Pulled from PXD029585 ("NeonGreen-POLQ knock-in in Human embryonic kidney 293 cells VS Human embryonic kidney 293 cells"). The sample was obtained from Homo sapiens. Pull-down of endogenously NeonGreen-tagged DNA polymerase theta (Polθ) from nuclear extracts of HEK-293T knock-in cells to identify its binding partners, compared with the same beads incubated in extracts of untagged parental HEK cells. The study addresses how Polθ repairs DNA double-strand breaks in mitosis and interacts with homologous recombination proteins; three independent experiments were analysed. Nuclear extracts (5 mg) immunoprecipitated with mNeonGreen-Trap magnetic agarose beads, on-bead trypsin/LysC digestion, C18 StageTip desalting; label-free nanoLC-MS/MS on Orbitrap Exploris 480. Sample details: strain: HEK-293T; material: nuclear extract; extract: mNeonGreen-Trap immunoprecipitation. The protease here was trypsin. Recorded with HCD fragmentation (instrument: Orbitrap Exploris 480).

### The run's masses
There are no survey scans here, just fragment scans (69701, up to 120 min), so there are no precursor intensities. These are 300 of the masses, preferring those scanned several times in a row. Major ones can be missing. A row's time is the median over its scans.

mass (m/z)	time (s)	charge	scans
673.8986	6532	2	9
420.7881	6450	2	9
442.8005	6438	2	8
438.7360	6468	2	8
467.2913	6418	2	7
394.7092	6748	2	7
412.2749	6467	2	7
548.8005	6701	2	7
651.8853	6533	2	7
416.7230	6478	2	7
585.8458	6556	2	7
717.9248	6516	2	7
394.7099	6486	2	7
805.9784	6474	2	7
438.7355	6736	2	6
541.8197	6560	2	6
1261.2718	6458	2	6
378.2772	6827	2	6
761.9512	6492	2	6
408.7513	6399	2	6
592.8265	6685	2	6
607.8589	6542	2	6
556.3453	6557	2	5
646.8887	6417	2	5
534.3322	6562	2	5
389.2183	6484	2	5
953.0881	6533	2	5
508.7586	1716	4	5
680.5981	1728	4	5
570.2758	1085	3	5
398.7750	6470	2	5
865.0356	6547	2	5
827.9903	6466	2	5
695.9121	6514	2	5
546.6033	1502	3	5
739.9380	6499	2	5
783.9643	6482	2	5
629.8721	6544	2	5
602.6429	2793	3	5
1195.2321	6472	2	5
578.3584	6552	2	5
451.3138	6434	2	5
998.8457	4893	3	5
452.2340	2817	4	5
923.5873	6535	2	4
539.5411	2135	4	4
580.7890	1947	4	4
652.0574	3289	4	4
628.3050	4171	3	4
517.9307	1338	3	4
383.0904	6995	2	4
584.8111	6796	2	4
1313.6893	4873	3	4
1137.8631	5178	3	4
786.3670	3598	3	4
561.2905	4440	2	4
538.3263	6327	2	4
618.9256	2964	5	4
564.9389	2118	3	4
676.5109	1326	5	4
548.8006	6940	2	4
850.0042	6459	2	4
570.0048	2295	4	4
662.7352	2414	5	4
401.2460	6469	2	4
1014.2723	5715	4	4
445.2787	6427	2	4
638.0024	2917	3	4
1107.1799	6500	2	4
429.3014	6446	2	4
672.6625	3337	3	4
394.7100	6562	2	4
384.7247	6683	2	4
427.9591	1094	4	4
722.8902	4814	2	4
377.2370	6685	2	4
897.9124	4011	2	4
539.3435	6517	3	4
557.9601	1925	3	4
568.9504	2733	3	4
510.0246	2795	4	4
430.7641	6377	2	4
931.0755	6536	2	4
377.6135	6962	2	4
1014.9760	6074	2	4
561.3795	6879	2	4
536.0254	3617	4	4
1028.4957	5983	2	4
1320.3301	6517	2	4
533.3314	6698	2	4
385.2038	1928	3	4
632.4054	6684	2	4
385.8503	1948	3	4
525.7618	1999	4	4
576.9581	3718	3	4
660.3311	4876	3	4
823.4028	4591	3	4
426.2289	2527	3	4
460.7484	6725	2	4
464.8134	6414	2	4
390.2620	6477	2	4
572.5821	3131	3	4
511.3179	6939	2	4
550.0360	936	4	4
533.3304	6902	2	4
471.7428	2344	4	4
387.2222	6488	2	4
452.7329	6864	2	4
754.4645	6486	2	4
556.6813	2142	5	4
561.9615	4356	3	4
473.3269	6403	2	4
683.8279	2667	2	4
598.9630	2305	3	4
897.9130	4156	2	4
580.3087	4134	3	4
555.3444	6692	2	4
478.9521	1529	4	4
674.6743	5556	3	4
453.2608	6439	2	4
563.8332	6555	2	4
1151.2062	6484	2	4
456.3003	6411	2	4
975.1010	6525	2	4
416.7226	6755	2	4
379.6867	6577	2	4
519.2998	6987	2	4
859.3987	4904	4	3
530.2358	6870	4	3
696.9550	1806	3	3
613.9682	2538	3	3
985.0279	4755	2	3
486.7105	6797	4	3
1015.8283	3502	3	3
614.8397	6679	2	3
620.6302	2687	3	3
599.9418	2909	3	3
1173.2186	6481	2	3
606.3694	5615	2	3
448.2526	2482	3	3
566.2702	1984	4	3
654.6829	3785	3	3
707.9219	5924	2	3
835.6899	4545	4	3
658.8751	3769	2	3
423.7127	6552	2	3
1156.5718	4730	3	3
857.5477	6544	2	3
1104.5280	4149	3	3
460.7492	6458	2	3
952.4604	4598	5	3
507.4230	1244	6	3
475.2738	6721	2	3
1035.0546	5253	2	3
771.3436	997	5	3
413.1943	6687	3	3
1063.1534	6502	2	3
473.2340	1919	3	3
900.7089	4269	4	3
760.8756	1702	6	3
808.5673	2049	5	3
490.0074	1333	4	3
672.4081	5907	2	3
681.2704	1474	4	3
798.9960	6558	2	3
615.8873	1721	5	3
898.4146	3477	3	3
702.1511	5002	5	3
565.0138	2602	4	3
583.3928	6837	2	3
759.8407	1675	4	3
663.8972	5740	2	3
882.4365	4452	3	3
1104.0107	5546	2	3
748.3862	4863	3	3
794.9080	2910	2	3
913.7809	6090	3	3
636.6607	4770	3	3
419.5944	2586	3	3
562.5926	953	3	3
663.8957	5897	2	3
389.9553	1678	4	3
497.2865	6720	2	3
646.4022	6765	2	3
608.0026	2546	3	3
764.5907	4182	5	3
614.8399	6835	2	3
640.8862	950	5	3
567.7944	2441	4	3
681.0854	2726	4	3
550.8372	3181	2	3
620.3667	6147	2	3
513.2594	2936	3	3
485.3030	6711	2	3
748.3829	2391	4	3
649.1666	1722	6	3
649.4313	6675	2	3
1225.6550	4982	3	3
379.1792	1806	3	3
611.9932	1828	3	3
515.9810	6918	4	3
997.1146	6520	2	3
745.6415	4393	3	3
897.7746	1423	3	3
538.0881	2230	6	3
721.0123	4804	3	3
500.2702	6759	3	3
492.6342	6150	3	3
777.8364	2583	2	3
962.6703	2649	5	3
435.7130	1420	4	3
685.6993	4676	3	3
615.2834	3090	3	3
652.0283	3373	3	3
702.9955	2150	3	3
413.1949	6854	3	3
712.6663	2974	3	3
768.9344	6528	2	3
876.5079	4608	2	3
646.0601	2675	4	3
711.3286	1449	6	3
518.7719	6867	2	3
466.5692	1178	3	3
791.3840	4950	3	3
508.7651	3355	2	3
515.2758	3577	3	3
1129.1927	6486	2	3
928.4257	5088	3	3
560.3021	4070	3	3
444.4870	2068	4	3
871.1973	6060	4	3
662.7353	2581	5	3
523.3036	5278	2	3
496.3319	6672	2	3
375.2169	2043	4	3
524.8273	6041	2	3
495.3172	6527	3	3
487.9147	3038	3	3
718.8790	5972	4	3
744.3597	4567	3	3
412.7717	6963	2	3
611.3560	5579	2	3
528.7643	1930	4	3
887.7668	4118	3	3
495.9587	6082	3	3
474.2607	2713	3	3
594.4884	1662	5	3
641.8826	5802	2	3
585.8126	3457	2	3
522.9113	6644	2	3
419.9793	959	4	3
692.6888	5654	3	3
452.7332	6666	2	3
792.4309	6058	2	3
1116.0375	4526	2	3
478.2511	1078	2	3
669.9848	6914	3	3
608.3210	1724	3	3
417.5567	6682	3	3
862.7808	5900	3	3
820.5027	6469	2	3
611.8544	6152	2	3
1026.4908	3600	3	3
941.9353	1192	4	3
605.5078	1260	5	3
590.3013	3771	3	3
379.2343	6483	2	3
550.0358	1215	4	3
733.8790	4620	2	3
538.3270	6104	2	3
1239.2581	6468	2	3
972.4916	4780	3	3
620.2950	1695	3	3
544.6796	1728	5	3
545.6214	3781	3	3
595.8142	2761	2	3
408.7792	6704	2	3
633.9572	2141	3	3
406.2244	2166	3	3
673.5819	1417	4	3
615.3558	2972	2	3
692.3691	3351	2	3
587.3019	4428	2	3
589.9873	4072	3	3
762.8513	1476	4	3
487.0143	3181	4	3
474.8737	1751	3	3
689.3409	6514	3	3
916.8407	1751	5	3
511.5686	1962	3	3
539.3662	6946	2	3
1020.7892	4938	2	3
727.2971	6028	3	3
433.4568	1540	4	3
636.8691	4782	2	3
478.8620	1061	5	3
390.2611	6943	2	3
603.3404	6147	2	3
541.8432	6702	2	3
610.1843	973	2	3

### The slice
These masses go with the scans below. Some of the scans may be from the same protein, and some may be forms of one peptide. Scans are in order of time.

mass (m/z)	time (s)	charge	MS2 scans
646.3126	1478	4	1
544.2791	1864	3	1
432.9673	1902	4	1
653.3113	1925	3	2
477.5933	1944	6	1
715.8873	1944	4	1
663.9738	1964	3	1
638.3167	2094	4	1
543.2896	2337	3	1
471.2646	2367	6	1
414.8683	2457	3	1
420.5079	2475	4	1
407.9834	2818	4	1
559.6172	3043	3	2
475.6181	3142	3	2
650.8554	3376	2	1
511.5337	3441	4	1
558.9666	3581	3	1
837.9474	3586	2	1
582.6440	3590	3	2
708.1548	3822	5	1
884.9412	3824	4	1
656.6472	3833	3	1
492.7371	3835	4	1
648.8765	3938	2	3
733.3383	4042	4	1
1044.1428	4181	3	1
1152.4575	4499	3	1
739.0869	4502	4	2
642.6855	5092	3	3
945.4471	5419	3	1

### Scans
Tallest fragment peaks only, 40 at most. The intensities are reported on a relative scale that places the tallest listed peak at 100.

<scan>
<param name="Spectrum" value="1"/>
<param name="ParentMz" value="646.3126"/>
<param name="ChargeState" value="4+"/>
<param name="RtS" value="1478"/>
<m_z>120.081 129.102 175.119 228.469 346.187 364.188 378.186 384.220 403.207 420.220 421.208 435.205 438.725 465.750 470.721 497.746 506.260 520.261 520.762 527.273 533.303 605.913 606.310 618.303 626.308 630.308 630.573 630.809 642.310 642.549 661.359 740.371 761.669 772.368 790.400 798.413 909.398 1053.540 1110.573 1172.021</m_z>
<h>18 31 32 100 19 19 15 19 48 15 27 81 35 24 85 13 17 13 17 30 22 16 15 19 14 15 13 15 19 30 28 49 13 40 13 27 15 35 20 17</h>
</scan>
Putative peptide: RNISM(+15.99)HNAVGGAM(+15.99)TGPGTHQLSSAR
Est. probability: 0.99
From: Cyclic AMP-responsive element-binding protein 5 (CREB5, Q02930)
Ions assigned:
m/z 175.119: y1
m/z 378.186: b6 2+
m/z 420.220: y4
m/z 435.205: b7 2+
m/z 470.721: b8 2+
m/z 520.261: b9 2+
m/z 520.762: b9 2+ iso1
m/z 527.273: y10 2+
m/z 533.303: y5
m/z 606.310: y12 2+
m/z 618.303: b5
m/z 661.359: y6
m/z 740.371: y16-CH4SO 2+
m/z 772.368: y16 2+
m/z 798.413: y7
m/z 1053.540: y10
m/z 1110.573: y11

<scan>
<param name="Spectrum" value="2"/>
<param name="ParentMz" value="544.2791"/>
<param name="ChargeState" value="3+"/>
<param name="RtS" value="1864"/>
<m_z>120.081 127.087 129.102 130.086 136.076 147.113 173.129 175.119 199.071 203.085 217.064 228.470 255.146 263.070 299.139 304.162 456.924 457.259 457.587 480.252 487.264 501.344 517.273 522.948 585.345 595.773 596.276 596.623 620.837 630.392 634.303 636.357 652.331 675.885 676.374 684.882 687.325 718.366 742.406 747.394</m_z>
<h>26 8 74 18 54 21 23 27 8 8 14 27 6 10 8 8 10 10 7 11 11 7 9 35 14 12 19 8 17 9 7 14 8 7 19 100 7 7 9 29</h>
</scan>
Putative peptide: M(+15.99)DPLRNEEEVRVK
Est. probability: 0.99
From: Polycomb group RING finger protein 1 (PCGF1, Q9BSM1)
Ions assigned:
m/z 129.102: y1-H2O
m/z 130.086: y1-NH3
m/z 147.113: y1
m/z 199.071: b2-CH4SO
m/z 263.070: b2
m/z 456.924: y11 3+
m/z 457.259: y11 3+ iso1
m/z 501.344: y4
m/z 522.948: precursor-CH4SO 3+
m/z 630.392: y5
m/z 636.357: y10 2+
m/z 675.885: y11-H2O 2+
m/z 676.374: y11-NH3 2+
m/z 684.882: y11 2+
m/z 742.406: y12 2+

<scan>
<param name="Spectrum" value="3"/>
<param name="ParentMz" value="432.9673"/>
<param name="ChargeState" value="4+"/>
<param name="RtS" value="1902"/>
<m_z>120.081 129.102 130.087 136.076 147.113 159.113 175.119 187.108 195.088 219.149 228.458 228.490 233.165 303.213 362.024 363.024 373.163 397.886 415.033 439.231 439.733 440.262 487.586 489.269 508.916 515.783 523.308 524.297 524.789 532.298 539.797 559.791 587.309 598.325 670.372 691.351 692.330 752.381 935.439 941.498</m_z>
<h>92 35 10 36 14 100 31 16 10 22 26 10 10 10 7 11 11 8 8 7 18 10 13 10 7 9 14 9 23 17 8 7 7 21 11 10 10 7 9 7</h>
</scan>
Putative peptide: SVETGHLDGVFM(+15.99)HKR
Est. probability: 0.90
From: Mitogen-activated protein kinase kinase kinase kinase 4 (MAP4K4, O95819) (or a close relative)
Ions assigned:
m/z 120.081: imm F
m/z 159.113: a2
m/z 175.119: y1
m/z 187.108: b2
m/z 303.213: y2
m/z 523.308: y4-CH4SO
m/z 559.791: y9 2+
m/z 587.309: y4
m/z 941.498: y8-CH4SO

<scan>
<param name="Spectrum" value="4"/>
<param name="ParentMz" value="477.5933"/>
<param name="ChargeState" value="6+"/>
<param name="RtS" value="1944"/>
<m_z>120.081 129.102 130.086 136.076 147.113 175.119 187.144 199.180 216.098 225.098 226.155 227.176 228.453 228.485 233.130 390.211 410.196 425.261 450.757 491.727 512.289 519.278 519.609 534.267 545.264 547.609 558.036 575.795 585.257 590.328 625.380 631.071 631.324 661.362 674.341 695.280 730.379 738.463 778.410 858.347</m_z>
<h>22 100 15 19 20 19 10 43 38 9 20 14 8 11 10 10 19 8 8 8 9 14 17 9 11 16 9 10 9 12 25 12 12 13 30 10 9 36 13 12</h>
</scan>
Putative peptide: LLITSSPKPQTSDRPTDKPHASLSQR
Est. probability: 0.90
From: Histone-lysine N-methyltransferase, H3 lysine-36 specific (NSD1, Q96L73)
Ions assigned:
m/z 175.119: y1
m/z 199.180: a2
m/z 227.176: b2
m/z 390.211: y3
m/z 512.289: y9 2+
m/z 590.328: y5
m/z 661.362: y6
m/z 674.341: y18 3+
m/z 778.410: y21 3+

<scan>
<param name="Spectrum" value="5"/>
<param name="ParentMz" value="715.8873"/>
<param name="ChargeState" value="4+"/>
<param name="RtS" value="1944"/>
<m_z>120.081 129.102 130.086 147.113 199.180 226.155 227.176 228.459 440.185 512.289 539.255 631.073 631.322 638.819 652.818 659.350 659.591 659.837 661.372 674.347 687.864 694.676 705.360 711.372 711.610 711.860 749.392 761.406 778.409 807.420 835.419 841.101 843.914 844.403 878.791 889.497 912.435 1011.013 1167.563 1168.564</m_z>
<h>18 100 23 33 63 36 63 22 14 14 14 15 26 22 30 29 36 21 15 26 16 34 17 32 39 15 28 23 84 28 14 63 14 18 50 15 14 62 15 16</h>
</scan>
The same neutral mass as scan 4, in a different charge state and at about the same time. The peaks in common include scan 4's b2, y6, y9 2+, y18 3+ and y21 3+.
Putative peptide: LLITSSPKPQTSDRPTDKPHASLSQR
Est. probability: 0.90
From: Histone-lysine N-methyltransferase, H3 lysine-36 specific (NSD1, Q96L73)
Ions assigned:
m/z 199.180: a2
m/z 226.155: int. PK
m/z 227.176: b2
m/z 512.289: y9 2+
m/z 631.073: y23 4+
m/z 631.322: y23 4+ iso1
m/z 659.350: y24 4+
m/z 659.837: y12-H2O 2+
m/z 661.372: y6
m/z 674.347: y18 3+
m/z 749.392: y20 3+
m/z 778.409: y21 3+
m/z 807.420: y22 3+
m/z 841.101: y23 3+
m/z 878.791: y24 3+
m/z 1011.013: y18 2+

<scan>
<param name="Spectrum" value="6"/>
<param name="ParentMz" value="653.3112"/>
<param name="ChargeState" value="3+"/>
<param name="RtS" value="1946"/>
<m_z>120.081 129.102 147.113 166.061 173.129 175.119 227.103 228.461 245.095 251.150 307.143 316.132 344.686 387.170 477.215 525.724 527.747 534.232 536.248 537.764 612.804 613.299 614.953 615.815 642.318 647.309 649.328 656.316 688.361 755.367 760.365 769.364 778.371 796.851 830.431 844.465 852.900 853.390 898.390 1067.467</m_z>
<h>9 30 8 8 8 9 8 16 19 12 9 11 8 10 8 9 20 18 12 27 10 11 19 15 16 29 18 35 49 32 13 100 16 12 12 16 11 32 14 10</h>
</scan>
Putative peptide: TGVHHYSGNNIELGTACGK
Est. probability: 0.90
From: Large ribosomal subunit protein eL30 (RPL30, P62888)
Ions assigned:
m/z 129.102: y1-H2O
m/z 147.113: y1
m/z 307.143: y3
m/z 477.215: b9 2+
m/z 525.724: b10-NH3 2+
m/z 534.232: b10 2+
m/z 536.248: y6
m/z 647.309: precursor-H2O 3+
m/z 649.328: y7
m/z 760.365: y8-H2O
m/z 778.371: y8
m/z 1067.467: b10

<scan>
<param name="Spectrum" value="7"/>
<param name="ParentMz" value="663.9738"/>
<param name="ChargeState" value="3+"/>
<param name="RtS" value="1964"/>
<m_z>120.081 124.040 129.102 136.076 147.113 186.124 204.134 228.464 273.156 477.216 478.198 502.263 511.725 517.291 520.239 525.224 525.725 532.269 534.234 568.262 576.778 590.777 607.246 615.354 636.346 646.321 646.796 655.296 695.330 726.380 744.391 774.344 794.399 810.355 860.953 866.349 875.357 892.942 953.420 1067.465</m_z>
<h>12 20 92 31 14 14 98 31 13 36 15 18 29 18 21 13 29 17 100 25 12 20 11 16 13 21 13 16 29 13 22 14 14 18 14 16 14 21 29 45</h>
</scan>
Putative peptide: TGVHHYSGNNIELGTAC(+31.99)GK
Est. probability: 0.35
From: Large ribosomal subunit protein eL30 (RPL30, P62888), if the peptide is right
Ions assigned:
m/z 129.102: y1-H2O
m/z 136.076: imm Y
m/z 147.113: y1
m/z 186.124: y2-H2O
m/z 204.134: y2
m/z 477.216: b9 2+
m/z 525.224: b10-H2O 2+
m/z 525.725: b10-NH3 2+
m/z 532.269: b5
m/z 534.234: b10 2+
m/z 590.777: b11 2+
m/z 646.796: b12-NH3 2+
m/z 655.296: b12 2+
m/z 695.330: b6
m/z 810.355: y8
m/z 953.420: b9
m/z 1067.465: b10

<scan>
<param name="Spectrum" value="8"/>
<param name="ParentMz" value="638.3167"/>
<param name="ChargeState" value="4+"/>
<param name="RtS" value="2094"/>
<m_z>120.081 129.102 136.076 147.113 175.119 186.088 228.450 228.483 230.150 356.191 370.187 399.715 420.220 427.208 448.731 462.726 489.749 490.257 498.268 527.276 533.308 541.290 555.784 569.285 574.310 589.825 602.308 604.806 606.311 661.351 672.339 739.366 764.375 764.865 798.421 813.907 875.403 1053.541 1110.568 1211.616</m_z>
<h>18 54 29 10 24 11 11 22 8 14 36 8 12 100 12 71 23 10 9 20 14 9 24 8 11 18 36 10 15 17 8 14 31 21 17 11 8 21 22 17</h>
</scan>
Compared with scan 1, the neutral mass is about 31.98 Da lighter. Shared peaks include scan 1's y1, y4, y5, y7, y10, y10 2+, y11 and y12 2+.
Putative peptide: RNISMHNAVGGAMTGPGTHQLSSAR
Est. probability: 0.99
From: Cyclic AMP-responsive element-binding protein 5 (CREB5, Q02930)
Ions assigned:
m/z 175.119: y1
m/z 186.088: int. NA
m/z 370.187: b6 2+
m/z 399.715: y7 2+
m/z 420.220: y4
m/z 427.208: b7 2+
m/z 462.726: b8 2+
m/z 527.276: y10 2+
m/z 533.308: y5
m/z 555.784: y11 2+
m/z 569.285: b11 2+
m/z 574.310: a5
m/z 602.308: b5
m/z 604.806: b12 2+
m/z 606.311: y12 2+
m/z 739.366: b6
m/z 764.375: y16 2+
m/z 798.421: y7
m/z 813.907: y17 2+
m/z 1053.541: y10
m/z 1110.568: y11
m/z 1211.616: y12

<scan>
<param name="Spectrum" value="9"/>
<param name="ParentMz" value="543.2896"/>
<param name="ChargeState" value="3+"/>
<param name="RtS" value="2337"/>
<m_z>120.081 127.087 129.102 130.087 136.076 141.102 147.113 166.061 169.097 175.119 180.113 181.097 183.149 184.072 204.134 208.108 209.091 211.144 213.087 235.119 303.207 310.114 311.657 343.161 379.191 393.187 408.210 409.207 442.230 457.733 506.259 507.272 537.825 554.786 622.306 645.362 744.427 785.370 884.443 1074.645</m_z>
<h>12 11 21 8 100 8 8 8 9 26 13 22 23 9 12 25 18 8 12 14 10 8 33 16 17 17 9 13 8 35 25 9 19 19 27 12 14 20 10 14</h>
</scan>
Putative peptide: GGRHVDYVVDQVVGK
Est. probability: 0.99
From: DNA topoisomerase 2-beta (TOP2B, Q02880)
Ions assigned:
m/z 129.102: y1-H2O
m/z 130.087: y1-NH3
m/z 136.076: imm Y
m/z 147.113: y1
m/z 204.134: y2
m/z 303.207: y3
m/z 311.657: b6 2+
m/z 343.161: int. VDQ
m/z 393.187: b7 2+
m/z 408.210: b4
m/z 442.230: int. VVDQ
m/z 622.306: b6
m/z 645.362: y6
m/z 744.427: y7
m/z 785.370: b7
m/z 884.443: b8

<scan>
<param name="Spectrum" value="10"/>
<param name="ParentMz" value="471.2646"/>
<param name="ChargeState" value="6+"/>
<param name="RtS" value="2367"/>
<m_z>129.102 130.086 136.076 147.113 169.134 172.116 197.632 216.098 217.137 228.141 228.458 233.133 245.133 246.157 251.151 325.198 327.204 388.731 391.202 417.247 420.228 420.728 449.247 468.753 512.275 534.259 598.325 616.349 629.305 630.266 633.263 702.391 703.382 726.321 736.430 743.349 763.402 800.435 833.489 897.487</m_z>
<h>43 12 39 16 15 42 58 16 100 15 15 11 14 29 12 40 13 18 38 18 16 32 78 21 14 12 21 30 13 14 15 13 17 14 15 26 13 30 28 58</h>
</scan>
Putative peptide: unidentified
Several fragments fit a peptide of similar m/z: MLNTNYHLPPSPKPM(+15.99)K, charge 4, m/z 471.74; its peaks: y1 147.113, b2 245.133, y3 391.202, y5 616.349, y6 703.382, y7 800.435, y8 897.487

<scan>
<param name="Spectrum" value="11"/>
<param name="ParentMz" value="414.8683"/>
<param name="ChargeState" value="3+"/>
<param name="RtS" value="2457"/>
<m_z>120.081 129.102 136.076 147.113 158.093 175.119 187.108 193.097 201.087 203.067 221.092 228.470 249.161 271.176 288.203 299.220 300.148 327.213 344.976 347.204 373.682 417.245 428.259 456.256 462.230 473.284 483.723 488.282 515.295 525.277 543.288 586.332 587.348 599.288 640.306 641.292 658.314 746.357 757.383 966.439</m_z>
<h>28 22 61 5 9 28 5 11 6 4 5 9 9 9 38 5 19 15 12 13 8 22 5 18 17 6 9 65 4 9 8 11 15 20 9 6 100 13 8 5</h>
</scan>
Putative peptide: LYGYFHDATR
Est. probability: 0.99
From: Aurora kinase A (AURKA, O14965)
Ions assigned:
m/z 120.081: imm F
m/z 136.076: imm Y
m/z 158.093: y1-NH3
m/z 175.119: y1
m/z 249.161: a2
m/z 300.148: y5 2+
m/z 347.204: y3
m/z 373.682: y6 2+
m/z 462.230: y4
m/z 483.723: y8 2+
m/z 599.288: y5
m/z 746.357: y6
m/z 966.439: y8
Probable co-eluting peptide: RGLESDVAELR, charge 3, m/z 415.56; its peaks: y2 288.203, b3 327.213, y3 417.245, b4 456.256, y4 488.282, b5 543.288, y5 587.348, b6 658.314, b7 757.383

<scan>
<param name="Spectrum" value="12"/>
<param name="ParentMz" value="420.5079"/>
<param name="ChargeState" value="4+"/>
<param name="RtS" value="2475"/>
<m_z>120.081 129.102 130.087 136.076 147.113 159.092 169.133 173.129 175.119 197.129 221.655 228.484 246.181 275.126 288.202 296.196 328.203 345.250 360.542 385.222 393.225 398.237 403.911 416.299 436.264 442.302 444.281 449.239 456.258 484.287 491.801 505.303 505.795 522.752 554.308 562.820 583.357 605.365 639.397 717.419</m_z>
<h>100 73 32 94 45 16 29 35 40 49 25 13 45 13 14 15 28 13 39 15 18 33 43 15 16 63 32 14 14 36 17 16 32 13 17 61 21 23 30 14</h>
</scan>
Putative peptide: DRPFRKPINLPVVK
Est. probability: 0.90
From: U11/U12 small nuclear ribonucleoprotein 35 kDa protein (SNRNP35, Q16560)
Ions assigned:
m/z 120.081: imm F
m/z 129.102: y1-H2O
m/z 130.087: y1-NH3
m/z 147.113: y1
m/z 173.129: y3 2+
m/z 221.655: y4 2+
m/z 246.181: y2
m/z 296.196: int. PVV
m/z 345.250: y3
m/z 442.302: y4
m/z 505.795: b8 2+
m/z 554.308: b9-NH3 2+
m/z 562.820: b9 2+
m/z 717.419: b12 2+

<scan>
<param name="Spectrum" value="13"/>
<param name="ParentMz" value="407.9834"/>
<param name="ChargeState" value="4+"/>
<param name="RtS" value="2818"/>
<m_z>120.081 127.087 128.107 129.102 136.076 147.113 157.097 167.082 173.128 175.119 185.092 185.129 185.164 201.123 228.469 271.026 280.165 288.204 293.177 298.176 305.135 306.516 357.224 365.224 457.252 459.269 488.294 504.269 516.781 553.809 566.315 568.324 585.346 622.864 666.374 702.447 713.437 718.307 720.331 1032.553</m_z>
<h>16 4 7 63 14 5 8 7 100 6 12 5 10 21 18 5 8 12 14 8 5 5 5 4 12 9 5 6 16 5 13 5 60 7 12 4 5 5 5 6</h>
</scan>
Putative peptide: SIPSLVDGFKPGQRK
Est. probability: 0.99
From: DNA topoisomerase 2-beta (TOP2B, Q02880)
Ions assigned:
m/z 120.081: imm F
m/z 129.102: y1-H2O
m/z 147.113: y1
m/z 157.097: int. PS-CO
m/z 167.082: int. PS-H2O
m/z 173.128: a2
m/z 185.092: int. PS
m/z 201.123: b2
m/z 280.165: b3-H2O
m/z 293.177: y5 2+
m/z 298.176: b3
m/z 306.516: y8 3+
m/z 357.224: y6 2+
m/z 459.269: y8 2+
m/z 488.294: y4
m/z 516.781: y9 2+
m/z 566.315: y10 2+
m/z 568.324: y5-NH3
m/z 585.346: y5
m/z 622.864: y11 2+
m/z 666.374: y12 2+
m/z 713.437: y6
m/z 1032.553: y9

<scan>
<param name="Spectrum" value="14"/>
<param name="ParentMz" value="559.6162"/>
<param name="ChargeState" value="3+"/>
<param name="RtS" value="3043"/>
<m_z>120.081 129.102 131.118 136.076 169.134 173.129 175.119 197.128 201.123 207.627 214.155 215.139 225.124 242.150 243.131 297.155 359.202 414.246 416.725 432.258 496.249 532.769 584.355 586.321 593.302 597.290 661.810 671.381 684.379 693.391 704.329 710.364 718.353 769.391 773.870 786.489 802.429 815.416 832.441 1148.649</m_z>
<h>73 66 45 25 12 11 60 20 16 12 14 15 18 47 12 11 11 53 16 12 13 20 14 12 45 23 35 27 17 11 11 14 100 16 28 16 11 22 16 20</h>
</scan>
Putative peptide: LQLEETMPSPYGRR
Est. probability: 0.90
From: DNA topoisomerase 2-beta (TOP2B, Q02880)
Ions assigned:
m/z 136.076: imm Y
m/z 175.119: y1
m/z 214.155: a2
m/z 225.124: b2-NH3
m/z 242.150: b2
m/z 416.725: y7 2+
m/z 532.769: y9 2+
m/z 597.290: y10 2+
m/z 661.810: y11 2+
m/z 718.353: y12 2+
m/z 773.870: y13-NH3 2+
m/z 815.416: y7-NH3
m/z 832.441: y7
Probable co-eluting peptide: KYVLNEEMSGLPAAR, charge 3, m/z 559.96; its peaks: y4 414.246, y6 584.355, y7 671.381, y8 802.429

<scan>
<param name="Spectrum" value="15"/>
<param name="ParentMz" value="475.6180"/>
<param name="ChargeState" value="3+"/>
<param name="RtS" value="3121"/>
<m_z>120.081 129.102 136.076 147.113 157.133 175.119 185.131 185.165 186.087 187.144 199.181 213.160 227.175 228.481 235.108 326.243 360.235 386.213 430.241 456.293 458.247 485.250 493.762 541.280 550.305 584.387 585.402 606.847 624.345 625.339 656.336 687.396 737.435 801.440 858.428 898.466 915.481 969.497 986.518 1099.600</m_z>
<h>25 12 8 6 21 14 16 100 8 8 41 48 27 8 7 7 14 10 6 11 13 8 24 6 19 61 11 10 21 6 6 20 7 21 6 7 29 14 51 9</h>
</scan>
Putative peptide: LVILANNCPALRK
Est. probability: 0.99
From: Large ribosomal subunit protein eL30 (RPL30, P62888)
Ions assigned:
m/z 129.102: y1-H2O
m/z 147.113: y1
m/z 185.165: a2
m/z 186.087: int. AN
m/z 199.181: int. IL-CO
m/z 213.160: b2
m/z 227.175: int. IL
m/z 326.243: b3
m/z 458.247: y8 2+
m/z 485.250: y9-NH3 2+
m/z 493.762: y9 2+
m/z 550.305: y10 2+
m/z 584.387: y5
m/z 606.847: y11 2+
m/z 687.396: y6
m/z 801.440: y7
m/z 915.481: y8
m/z 969.497: y9-NH3
m/z 986.518: y9
m/z 1099.600: y10

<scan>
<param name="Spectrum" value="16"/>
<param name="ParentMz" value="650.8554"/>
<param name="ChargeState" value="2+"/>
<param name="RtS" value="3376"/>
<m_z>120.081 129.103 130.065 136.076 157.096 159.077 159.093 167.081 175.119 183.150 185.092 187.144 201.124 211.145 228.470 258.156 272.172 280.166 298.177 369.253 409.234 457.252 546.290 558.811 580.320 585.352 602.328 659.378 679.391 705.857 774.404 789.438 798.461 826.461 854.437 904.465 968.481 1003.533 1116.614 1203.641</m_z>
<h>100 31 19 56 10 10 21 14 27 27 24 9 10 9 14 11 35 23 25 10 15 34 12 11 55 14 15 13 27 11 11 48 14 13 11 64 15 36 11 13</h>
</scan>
Putative peptide: PSLVDGFKPGQR
Est. probability: 0.99
From: DNA topoisomerase 2-beta (TOP2B, Q02880)
Ions assigned:
m/z 120.081: imm F
m/z 157.096: a2
m/z 167.081: b2-H2O
m/z 175.119: y1
m/z 185.092: b2
m/z 201.124: int. SL
m/z 280.166: b3-H2O
m/z 298.177: b3
m/z 457.252: y4
m/z 558.811: y10 2+
m/z 585.352: y5
m/z 602.328: y11 2+
m/z 789.438: y7
m/z 904.465: y8
m/z 1003.533: y9
m/z 1116.614: y10
m/z 1203.641: y11

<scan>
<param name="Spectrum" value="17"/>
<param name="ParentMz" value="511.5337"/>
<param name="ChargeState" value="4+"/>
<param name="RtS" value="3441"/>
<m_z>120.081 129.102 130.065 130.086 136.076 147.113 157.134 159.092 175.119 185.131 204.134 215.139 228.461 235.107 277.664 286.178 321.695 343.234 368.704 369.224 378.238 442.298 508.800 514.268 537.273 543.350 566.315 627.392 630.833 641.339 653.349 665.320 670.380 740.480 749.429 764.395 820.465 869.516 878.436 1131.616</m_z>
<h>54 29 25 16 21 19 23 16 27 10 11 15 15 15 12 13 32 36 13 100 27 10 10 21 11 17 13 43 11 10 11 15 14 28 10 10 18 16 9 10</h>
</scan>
Putative peptide: KRQWALEDFEIGRPLGK
Est. probability: 0.99
From: Aurora kinase A (AURKA, O14965)
Ions assigned:
m/z 120.081: imm F
m/z 129.102: y1-H2O
m/z 130.086: y1-NH3
m/z 147.113: y1
m/z 159.092: imm W
m/z 204.134: y2
m/z 508.800: y9 2+
m/z 514.268: b8 2+
m/z 566.315: y10 2+
m/z 627.392: y6
m/z 630.833: y11 2+
m/z 653.349: b5-NH3
m/z 670.380: b5
m/z 740.480: y7
m/z 869.516: y8
m/z 1131.616: y10
Probable co-eluting peptide: LEHIDGVNLTVPVK, charge 3, m/z 511.96; its peaks: y3 343.234, y5 543.350, b7 764.395, b8 878.436

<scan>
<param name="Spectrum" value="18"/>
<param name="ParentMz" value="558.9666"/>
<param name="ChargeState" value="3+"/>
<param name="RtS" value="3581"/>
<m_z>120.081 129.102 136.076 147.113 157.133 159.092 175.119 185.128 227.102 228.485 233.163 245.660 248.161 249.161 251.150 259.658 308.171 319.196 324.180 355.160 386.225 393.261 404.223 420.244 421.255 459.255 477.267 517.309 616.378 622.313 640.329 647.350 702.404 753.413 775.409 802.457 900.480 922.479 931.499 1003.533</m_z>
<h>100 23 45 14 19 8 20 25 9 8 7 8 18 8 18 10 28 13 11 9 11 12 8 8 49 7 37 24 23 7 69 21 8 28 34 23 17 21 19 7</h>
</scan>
Putative peptide: LHGLPEQFLYGTATK
Est. probability: 0.99
From: DNA topoisomerase 2-beta (TOP2B, Q02880)
Ions assigned:
m/z 120.081: imm F
m/z 129.102: y1-H2O
m/z 136.076: imm Y
m/z 147.113: y1
m/z 227.102: int. PE
m/z 248.161: y2
m/z 251.150: b2
m/z 259.658: b5 2+
m/z 308.171: b3
m/z 319.196: y3
m/z 324.180: b6 2+
m/z 355.160: int. PEQ
m/z 393.261: a4
m/z 420.244: y4
m/z 421.255: b4
m/z 459.255: y5-H2O
m/z 477.267: y5
m/z 622.313: y6-H2O
m/z 640.329: y6
m/z 647.350: b6
m/z 753.413: y7
m/z 775.409: b7
m/z 900.480: y8
m/z 922.479: b8
Probable co-eluting peptide: LAEWVLTQR, charge 2, m/z 558.31; its peaks: y1 175.119, b2 185.128, y3 404.223, y4 517.309, y5 616.378, y6 802.457, y7 931.499

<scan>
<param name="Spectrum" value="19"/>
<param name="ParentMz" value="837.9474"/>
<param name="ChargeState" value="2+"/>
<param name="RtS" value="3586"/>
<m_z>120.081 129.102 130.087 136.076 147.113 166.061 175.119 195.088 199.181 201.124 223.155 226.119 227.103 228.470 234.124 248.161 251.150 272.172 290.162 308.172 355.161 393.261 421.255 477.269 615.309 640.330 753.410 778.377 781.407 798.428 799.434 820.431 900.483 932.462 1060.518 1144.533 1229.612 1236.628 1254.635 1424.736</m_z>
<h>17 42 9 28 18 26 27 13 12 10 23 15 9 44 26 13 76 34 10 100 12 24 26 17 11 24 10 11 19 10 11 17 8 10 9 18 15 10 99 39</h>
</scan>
Same neutral mass as scan 18, at another charge and at about the same time. Shared peaks include scan 18's b3, b4, y1, y2, y5, y6, y7 and y8.
Putative peptide: LHGLPEQFLYGTATK
Est. probability: 0.99
From: DNA topoisomerase 2-beta (TOP2B, Q02880)
Ions assigned:
m/z 120.081: imm F
m/z 129.102: y1-H2O
m/z 130.087: y1-NH3
m/z 136.076: imm Y
m/z 147.113: y1
m/z 195.088: int. HG
m/z 223.155: a2
m/z 227.103: int. PE
m/z 248.161: y2
m/z 251.150: b2
m/z 290.162: b3-H2O
m/z 308.172: b3
m/z 355.161: int. PEQ
m/z 393.261: a4
m/z 421.255: b4
m/z 477.269: y5
m/z 615.309: int. PEQFL
m/z 640.330: y6
m/z 753.410: y7
m/z 778.377: int. PEQFLY
m/z 781.407: y14 2+
m/z 900.483: y8
m/z 1236.628: y11-H2O
m/z 1254.635: y11
m/z 1424.736: y13

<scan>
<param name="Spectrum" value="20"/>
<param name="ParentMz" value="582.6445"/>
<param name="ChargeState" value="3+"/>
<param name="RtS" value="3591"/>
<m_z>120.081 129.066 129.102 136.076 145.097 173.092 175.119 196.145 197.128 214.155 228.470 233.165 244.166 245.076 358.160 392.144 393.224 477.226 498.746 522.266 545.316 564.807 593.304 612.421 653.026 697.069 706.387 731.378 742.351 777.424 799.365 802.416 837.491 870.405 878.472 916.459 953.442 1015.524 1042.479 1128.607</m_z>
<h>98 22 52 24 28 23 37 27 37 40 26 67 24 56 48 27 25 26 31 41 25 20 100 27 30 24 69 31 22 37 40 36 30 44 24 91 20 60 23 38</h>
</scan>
Putative peptide: IFDEILVNAADNKQR
Est. probability: 0.99
From: DNA topoisomerase 2-beta (TOP2B, Q02880) (or a close relative)
Ions assigned:
m/z 120.081: imm F
m/z 175.119: y1
m/z 233.165: a2
m/z 358.160: int. DEI
m/z 392.144: int. FDE
m/z 545.316: y4
m/z 564.807: y10 2+
m/z 731.378: y6
m/z 802.416: y7
m/z 916.459: y8
m/z 1015.524: y9
m/z 1128.607: y10

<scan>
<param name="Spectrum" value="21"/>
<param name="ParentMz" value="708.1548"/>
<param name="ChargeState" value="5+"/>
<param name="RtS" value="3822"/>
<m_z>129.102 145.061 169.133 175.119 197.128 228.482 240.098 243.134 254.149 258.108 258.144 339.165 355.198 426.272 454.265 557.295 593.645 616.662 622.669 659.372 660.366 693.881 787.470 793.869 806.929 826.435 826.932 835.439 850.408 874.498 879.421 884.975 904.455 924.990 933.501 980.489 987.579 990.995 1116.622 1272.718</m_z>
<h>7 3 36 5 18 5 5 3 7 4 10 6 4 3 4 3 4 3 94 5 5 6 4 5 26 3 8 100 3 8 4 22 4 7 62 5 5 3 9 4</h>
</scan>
Putative peptide: EQVLEPMLNGTDKTPALISDYKEYHTDTTVK
Est. probability: 0.60
From: DNA topoisomerase 2-beta (TOP2B, Q02880), if the peptide is right
Ions assigned:
m/z 129.102: y1-H2O
m/z 240.098: b2-H2O
m/z 258.108: b2
m/z 339.165: b3-H2O
m/z 793.869: y13 2+
m/z 850.408: y14 2+
m/z 990.995: y17 2+
Probable co-eluting peptide: SGLPVGPENGVELSKEELIR, charge 3, m/z 708.38; its peaks: b2 145.061, y1 175.119, b3 258.144, b4 355.198, b5 454.265, y5 659.372, y6 787.470, y7 874.498, y8 987.579, y9 1116.622, y11 1272.718

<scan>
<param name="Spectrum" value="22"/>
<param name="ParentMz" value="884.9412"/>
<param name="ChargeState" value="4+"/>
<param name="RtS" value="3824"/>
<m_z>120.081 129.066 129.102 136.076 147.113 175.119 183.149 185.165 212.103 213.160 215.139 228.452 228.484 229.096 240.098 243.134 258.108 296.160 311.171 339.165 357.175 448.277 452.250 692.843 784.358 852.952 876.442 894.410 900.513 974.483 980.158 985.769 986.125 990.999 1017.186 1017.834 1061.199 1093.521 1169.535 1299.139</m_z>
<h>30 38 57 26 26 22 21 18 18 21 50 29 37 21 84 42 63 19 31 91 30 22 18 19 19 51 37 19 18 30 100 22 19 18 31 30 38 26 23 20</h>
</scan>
Putative peptide: EQVLEPMLNGTDKTPALISDYKEYHTDTTVK
Est. probability: 0.90
From: DNA topoisomerase 2-beta (TOP2B, Q02880)
Ions assigned:
m/z 129.102: y1-H2O
m/z 136.076: imm Y
m/z 147.113: y1
m/z 185.165: int. VL-CO
m/z 213.160: int. VL
m/z 215.139: int. LE-CO
m/z 240.098: b2-H2O
m/z 243.134: int. LE
m/z 258.108: b2
m/z 339.165: b3-H2O
m/z 357.175: b3
m/z 448.277: y4
m/z 452.250: b4-H2O
m/z 692.843: y11 2+
m/z 980.158: y26 3+
m/z 990.999: y17 2+
m/z 1093.521: y9
m/z 1299.139: y23 2+

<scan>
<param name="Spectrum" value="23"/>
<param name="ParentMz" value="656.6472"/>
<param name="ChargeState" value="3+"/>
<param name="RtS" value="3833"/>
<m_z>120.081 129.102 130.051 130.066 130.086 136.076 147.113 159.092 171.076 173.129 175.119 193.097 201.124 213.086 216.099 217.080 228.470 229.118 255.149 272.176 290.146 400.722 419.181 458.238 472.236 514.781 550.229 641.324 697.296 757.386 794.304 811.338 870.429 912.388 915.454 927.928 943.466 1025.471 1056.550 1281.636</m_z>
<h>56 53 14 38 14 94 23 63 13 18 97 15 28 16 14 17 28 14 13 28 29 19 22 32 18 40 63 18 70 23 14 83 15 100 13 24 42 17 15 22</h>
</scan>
Putative peptide: IDDRKEWLTNFMEDR
Est. probability: 0.99
From: DNA topoisomerase 2-beta (TOP2B, Q02880) (or a close relative)
Ions assigned:
m/z 120.081: imm F
m/z 159.092: imm W
m/z 175.119: y1
m/z 201.124: a2
m/z 216.099: int. TN
m/z 229.118: b2
m/z 290.146: y2
m/z 472.236: b7 2+
m/z 550.229: y4
m/z 697.296: y5
m/z 757.386: b6
m/z 811.338: y6
m/z 912.388: y7
m/z 927.928: y14 2+
m/z 943.466: b7
m/z 1025.471: y8
m/z 1056.550: b8

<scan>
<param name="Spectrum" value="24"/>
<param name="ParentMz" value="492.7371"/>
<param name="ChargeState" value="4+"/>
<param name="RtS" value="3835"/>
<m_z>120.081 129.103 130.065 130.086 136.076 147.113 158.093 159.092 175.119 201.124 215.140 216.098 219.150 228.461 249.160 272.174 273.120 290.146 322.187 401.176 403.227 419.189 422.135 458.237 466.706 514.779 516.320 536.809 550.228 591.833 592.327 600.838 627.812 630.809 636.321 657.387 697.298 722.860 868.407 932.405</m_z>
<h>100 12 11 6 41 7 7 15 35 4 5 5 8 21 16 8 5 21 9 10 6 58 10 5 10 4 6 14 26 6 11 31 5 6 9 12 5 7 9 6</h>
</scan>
Same neutral mass as scan 23, in a different charge state and at about the same time. Recurring here: scan 23's y1, y2, y4 and y5.
Putative peptide: IDDRKEWLTNFMEDR
Est. probability: 0.90
From: DNA topoisomerase 2-beta (TOP2B, Q02880) (or a close relative)
Ions assigned:
m/z 120.081: imm F
m/z 158.093: y1-NH3
m/z 159.092: imm W
m/z 175.119: y1
m/z 201.124: a2
m/z 215.140: int. LT
m/z 216.098: int. TN
m/z 273.120: y2-NH3
m/z 290.146: y2
m/z 401.176: y3-H2O
m/z 419.189: y3
m/z 550.228: y4
m/z 627.812: b10-NH3 2+
m/z 636.321: b10 2+
m/z 697.298: y5

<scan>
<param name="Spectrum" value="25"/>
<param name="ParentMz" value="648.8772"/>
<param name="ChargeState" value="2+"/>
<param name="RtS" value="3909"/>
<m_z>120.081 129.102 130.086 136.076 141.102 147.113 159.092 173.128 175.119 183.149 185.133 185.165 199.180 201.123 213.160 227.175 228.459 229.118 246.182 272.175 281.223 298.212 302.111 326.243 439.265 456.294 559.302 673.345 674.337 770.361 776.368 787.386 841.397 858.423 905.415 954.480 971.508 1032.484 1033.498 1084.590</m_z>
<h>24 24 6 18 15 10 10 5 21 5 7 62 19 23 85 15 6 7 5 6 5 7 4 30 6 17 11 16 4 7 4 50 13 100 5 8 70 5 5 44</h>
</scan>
Relative to scan 15, the neutral mass is about 128.09 Da lighter. The peaks in common include scan 15's b2 and b3. Moved by the same mass: scan 15's y5 to 456.294 (y4 here), y6 to 559.302 (y5 here), y7 to 673.345 (y6 here), y8 to 787.386 (y7 here), y9 to 858.423 (y8 here).
Putative peptide: LVILANNCPALR
Est. probability: 0.99
From: Large ribosomal subunit protein eL30 (RPL30, P62888)
Ions assigned:
m/z 175.119: y1
m/z 185.165: a2
m/z 199.180: int. IL-CO
m/z 213.160: b2
m/z 227.175: int. IL
m/z 298.212: int. ILA
m/z 326.243: b3
m/z 439.265: y4-NH3
m/z 456.294: y4
m/z 559.302: y5
m/z 673.345: y6
m/z 770.361: y7-NH3
m/z 787.386: y7
m/z 841.397: y8-NH3
m/z 858.423: y8
m/z 954.480: y9-NH3
m/z 971.508: y9
m/z 1084.590: y10

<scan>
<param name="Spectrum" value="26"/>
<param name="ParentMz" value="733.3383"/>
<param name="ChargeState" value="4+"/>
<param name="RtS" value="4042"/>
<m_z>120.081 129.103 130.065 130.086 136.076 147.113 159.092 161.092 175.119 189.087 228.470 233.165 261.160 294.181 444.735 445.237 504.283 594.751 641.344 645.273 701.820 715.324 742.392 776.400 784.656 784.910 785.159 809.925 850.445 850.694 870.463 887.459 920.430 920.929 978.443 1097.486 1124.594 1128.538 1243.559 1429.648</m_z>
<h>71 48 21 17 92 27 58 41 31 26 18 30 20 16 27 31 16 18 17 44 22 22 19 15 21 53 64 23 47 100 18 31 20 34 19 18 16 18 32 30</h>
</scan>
Putative peptide: EAFGFEQAVREYTLQSFGEM(+15.99)ADNFK
Est. probability: 0.60
From: Lysine-specific demethylase 5A (KDM5A, P29375), if the peptide is right
Ions assigned:
m/z 120.081: imm F
m/z 129.103: y1-H2O
m/z 130.086: y1-NH3
m/z 136.076: imm Y
m/z 147.113: y1
m/z 294.181: y2
m/z 645.273: y11 2+
m/z 701.820: y12 2+
m/z 920.430: b16-NH3 2+
m/z 920.929: b16-NH3 2+ iso1
m/z 1097.486: y10-CH4SO

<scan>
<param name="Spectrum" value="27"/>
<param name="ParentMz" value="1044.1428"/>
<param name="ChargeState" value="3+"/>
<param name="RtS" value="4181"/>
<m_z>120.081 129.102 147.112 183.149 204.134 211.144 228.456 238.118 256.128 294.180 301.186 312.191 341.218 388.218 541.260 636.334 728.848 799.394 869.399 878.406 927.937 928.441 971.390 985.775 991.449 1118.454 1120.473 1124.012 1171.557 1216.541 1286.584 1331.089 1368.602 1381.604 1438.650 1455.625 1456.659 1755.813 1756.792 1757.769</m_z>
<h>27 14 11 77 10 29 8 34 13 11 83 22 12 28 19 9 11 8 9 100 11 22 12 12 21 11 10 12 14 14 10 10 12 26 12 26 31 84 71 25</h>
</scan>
Putative peptide: ASPITNDGEDEFVPSDGLDKDEYTFSPGK
Est. probability: 0.99
From: DNA topoisomerase 2-beta (TOP2B, Q02880)
Ions assigned:
m/z 120.081: imm F
m/z 129.102: y1-H2O
m/z 147.112: y1
m/z 183.149: int. PI-CO
m/z 204.134: y2
m/z 211.144: int. PI
m/z 238.118: b3-H2O
m/z 256.128: b3
m/z 294.180: int. PIT-H2O
m/z 301.186: y3
m/z 312.191: int. PIT
m/z 388.218: y4
m/z 541.260: int. PITND
m/z 636.334: y6
m/z 728.848: y13 2+
m/z 799.394: y7
m/z 869.399: y16-H2O 2+
m/z 878.406: y16 2+
m/z 927.937: y17 2+
m/z 928.441: y8
m/z 991.449: y27 3+
m/z 1171.557: y10
m/z 1216.541: y22 2+
m/z 1286.584: y11
m/z 1381.604: y25 2+
m/z 1455.625: b14-NH3
m/z 1755.813: y16

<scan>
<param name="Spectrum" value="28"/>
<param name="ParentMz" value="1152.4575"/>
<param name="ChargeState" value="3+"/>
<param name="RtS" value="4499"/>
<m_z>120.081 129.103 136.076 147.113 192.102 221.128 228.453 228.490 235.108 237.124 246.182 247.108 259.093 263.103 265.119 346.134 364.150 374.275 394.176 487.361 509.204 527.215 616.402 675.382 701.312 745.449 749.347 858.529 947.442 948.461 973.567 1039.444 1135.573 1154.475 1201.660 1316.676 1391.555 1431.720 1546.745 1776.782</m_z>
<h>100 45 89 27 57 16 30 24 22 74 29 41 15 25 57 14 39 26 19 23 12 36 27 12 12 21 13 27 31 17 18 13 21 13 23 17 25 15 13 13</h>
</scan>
Putative peptide: YTFDFSEEEDDDADDDDDDNNDLEELKVK
Est. probability: 0.99
From: DNA topoisomerase 2-beta (TOP2B, Q02880)
Ions assigned:
m/z 120.081: imm F
m/z 129.103: y1-H2O
m/z 136.076: imm Y
m/z 147.113: y1
m/z 235.108: int. FS
m/z 237.124: a2
m/z 246.182: y2
m/z 247.108: b2-H2O
m/z 259.093: int. EE
m/z 263.103: int. FD
m/z 265.119: b2
m/z 364.150: int. TFD
m/z 374.275: y3
m/z 394.176: b3-H2O
m/z 487.361: y4
m/z 509.204: b4-H2O
m/z 527.215: b4
m/z 616.402: y5
m/z 745.449: y6
m/z 858.529: y7
m/z 973.567: y8
m/z 1039.444: y18 2+
m/z 1154.475: y20 2+
m/z 1201.660: y10
m/z 1316.676: y11
m/z 1391.555: y24 2+
m/z 1431.720: y12
m/z 1546.745: y13
m/z 1776.782: y15

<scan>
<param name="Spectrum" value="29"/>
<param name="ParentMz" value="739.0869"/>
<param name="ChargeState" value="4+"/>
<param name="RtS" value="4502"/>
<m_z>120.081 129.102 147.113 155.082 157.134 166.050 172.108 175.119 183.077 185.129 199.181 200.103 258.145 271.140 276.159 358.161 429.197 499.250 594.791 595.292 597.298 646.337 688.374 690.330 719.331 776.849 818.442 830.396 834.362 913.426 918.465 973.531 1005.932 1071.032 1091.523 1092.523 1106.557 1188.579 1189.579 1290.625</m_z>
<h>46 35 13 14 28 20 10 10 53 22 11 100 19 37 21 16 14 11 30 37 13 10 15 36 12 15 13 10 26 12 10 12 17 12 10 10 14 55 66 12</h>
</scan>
Putative peptide: ILEPDDFLDDLDDEDYEEDTPKRR
Est. probability: 0.90
From: Zinc finger protein ubi-d4 (DPF2, Q92785)
Ions assigned:
m/z 120.081: imm F
m/z 175.119: y1
m/z 199.181: a2
m/z 597.298: y9 2+
m/z 719.331: y11 2+
m/z 776.849: y12 2+
m/z 830.396: b7
m/z 834.362: y13 2+
m/z 1005.932: y16 2+
Probable co-eluting peptide: AQALEDLAGFKELFQTPGTDKPTTDEK, charge 4, m/z 738.37; its peaks: y1 147.113, b2 200.103, b3 271.140, y6 690.330, y10 1091.523, y11 1188.579

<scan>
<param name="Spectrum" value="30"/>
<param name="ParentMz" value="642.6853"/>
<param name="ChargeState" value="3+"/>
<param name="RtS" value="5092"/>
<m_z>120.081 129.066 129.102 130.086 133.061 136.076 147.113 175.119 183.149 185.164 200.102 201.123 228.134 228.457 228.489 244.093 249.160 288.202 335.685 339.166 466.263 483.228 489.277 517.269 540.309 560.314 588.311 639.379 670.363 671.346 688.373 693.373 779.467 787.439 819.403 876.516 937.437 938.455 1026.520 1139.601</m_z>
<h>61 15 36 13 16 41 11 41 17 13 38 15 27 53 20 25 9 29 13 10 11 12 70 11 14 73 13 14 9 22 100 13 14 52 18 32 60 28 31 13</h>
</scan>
Putative peptide: YRYPLEDLPSLLYGVK
Est. probability: 0.90
From: Lysine-specific demethylase 5A (KDM5A, P29375)
Ions assigned:
m/z 129.102: y1-H2O
m/z 130.086: y1-NH3
m/z 136.076: imm Y
m/z 147.113: y1
m/z 466.263: y4
m/z 483.228: b3
m/z 693.373: b5
m/z 779.467: y7
m/z 876.516: y8
m/z 937.437: b7

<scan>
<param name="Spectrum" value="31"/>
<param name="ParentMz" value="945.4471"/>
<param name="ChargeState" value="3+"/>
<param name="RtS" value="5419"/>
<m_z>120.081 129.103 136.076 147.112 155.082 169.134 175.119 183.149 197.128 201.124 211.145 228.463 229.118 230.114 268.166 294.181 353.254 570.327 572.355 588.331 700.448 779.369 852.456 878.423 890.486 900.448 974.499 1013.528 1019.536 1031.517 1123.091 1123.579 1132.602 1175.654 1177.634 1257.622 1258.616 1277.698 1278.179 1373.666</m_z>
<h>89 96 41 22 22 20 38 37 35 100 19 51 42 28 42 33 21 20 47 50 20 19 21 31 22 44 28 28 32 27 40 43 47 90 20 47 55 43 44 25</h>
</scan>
Putative peptide: DSSSNHVDEFEDNLLIESDVIDITK
Est. probability: 0.60
From: Histone-lysine N-methyltransferase SETDB2 (SETDB2, Q96T68), if the peptide is right
Ions assigned:
m/z 120.081: imm F
m/z 129.103: y1-H2O
m/z 147.112: y1
m/z 890.486: y8
m/z 1019.536: y9
m/z 1132.602: y10

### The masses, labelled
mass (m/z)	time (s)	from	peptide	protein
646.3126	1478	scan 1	RNISM(+15.99)HNAVGGAM(+15.99)TGPGTHQLSSAR	CREB5
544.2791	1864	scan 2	M(+15.99)DPLRNEEEVRVK	PCGF1
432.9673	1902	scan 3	SVETGHLDGVFM(+15.99)HKR	MAP4K4 (or a close relative)
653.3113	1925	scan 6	TGVHHYSGNNIELGTACGK	RPL30
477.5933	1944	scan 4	LLITSSPKPQTSDRPTDKPHASLSQR	NSD1
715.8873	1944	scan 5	LLITSSPKPQTSDRPTDKPHASLSQR	NSD1
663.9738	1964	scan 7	TGVHHYSGNNIELGTAC(+31.99)GK (only a guess)	RPL30, if the peptide is right
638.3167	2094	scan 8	RNISMHNAVGGAMTGPGTHQLSSAR	CREB5
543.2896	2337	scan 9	GGRHVDYVVDQVVGK	TOP2B
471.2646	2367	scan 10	no label	-
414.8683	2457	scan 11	LYGYFHDATR	AURKA
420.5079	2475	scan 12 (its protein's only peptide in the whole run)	DRPFRKPINLPVVK	SNRNP35 (rests on one peptide)
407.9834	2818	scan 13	SIPSLVDGFKPGQRK	TOP2B
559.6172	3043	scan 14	LQLEETMPSPYGRR	TOP2B
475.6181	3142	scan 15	LVILANNCPALRK	RPL30
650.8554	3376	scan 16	PSLVDGFKPGQR	TOP2B
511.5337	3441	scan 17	KRQWALEDFEIGRPLGK	AURKA
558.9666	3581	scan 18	LHGLPEQFLYGTATK	TOP2B
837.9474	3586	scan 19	LHGLPEQFLYGTATK	TOP2B
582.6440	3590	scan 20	IFDEILVNAADNKQR	TOP2B (or a close relative)
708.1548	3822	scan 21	EQVLEPMLNGTDKTPALISDYKEYHTDTTVK (uncertain)	TOP2B, if the peptide is right
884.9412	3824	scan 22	EQVLEPMLNGTDKTPALISDYKEYHTDTTVK	TOP2B
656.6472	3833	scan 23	IDDRKEWLTNFMEDR	TOP2B (or a close relative)
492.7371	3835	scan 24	IDDRKEWLTNFMEDR	TOP2B (or a close relative)
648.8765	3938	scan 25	LVILANNCPALR	RPL30
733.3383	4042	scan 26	EAFGFEQAVREYTLQSFGEM(+15.99)ADNFK (uncertain)	KDM5A, if the peptide is right
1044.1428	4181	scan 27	ASPITNDGEDEFVPSDGLDKDEYTFSPGK	TOP2B
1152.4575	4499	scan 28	YTFDFSEEEDDDADDDDDDNNDLEELKVK	TOP2B
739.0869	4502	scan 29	ILEPDDFLDDLDDEDYEEDTPKRR	DPF2
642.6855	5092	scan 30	YRYPLEDLPSLLYGVK	KDM5A
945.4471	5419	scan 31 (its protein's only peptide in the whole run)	DSSSNHVDEFEDNLLIESDVIDITK (uncertain)	SETDB2, if the peptide is right (rests on one peptide)

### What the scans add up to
- Scans 6, 15 and 25: 3 peptides of Large ribosomal subunit protein eL30 (RPL30, P62888). These scans cover residues 45-57 and 69-87 of its 115 residues. Scan 7 may belong here too.
- Scans 9, 13, 14, 16, 18, 19, 20, 22, 23, 24, 27 and 28: 10 peptides of DNA topoisomerase 2-beta (TOP2B, Q02880). These scans cover residues 105-119, 343-357, 679-693, 698-712, 735-749, 958-988, 1228-1241 and 1370-1427 of its 1626 residues. 2 of the peptides could also come from a close relative. Scan 21 may belong here too.
- Scans 11 and 17: 2 peptides of Aurora kinase A (AURKA, O14965). These scans cover residues 125-141 and 196-205 of its 403 residues.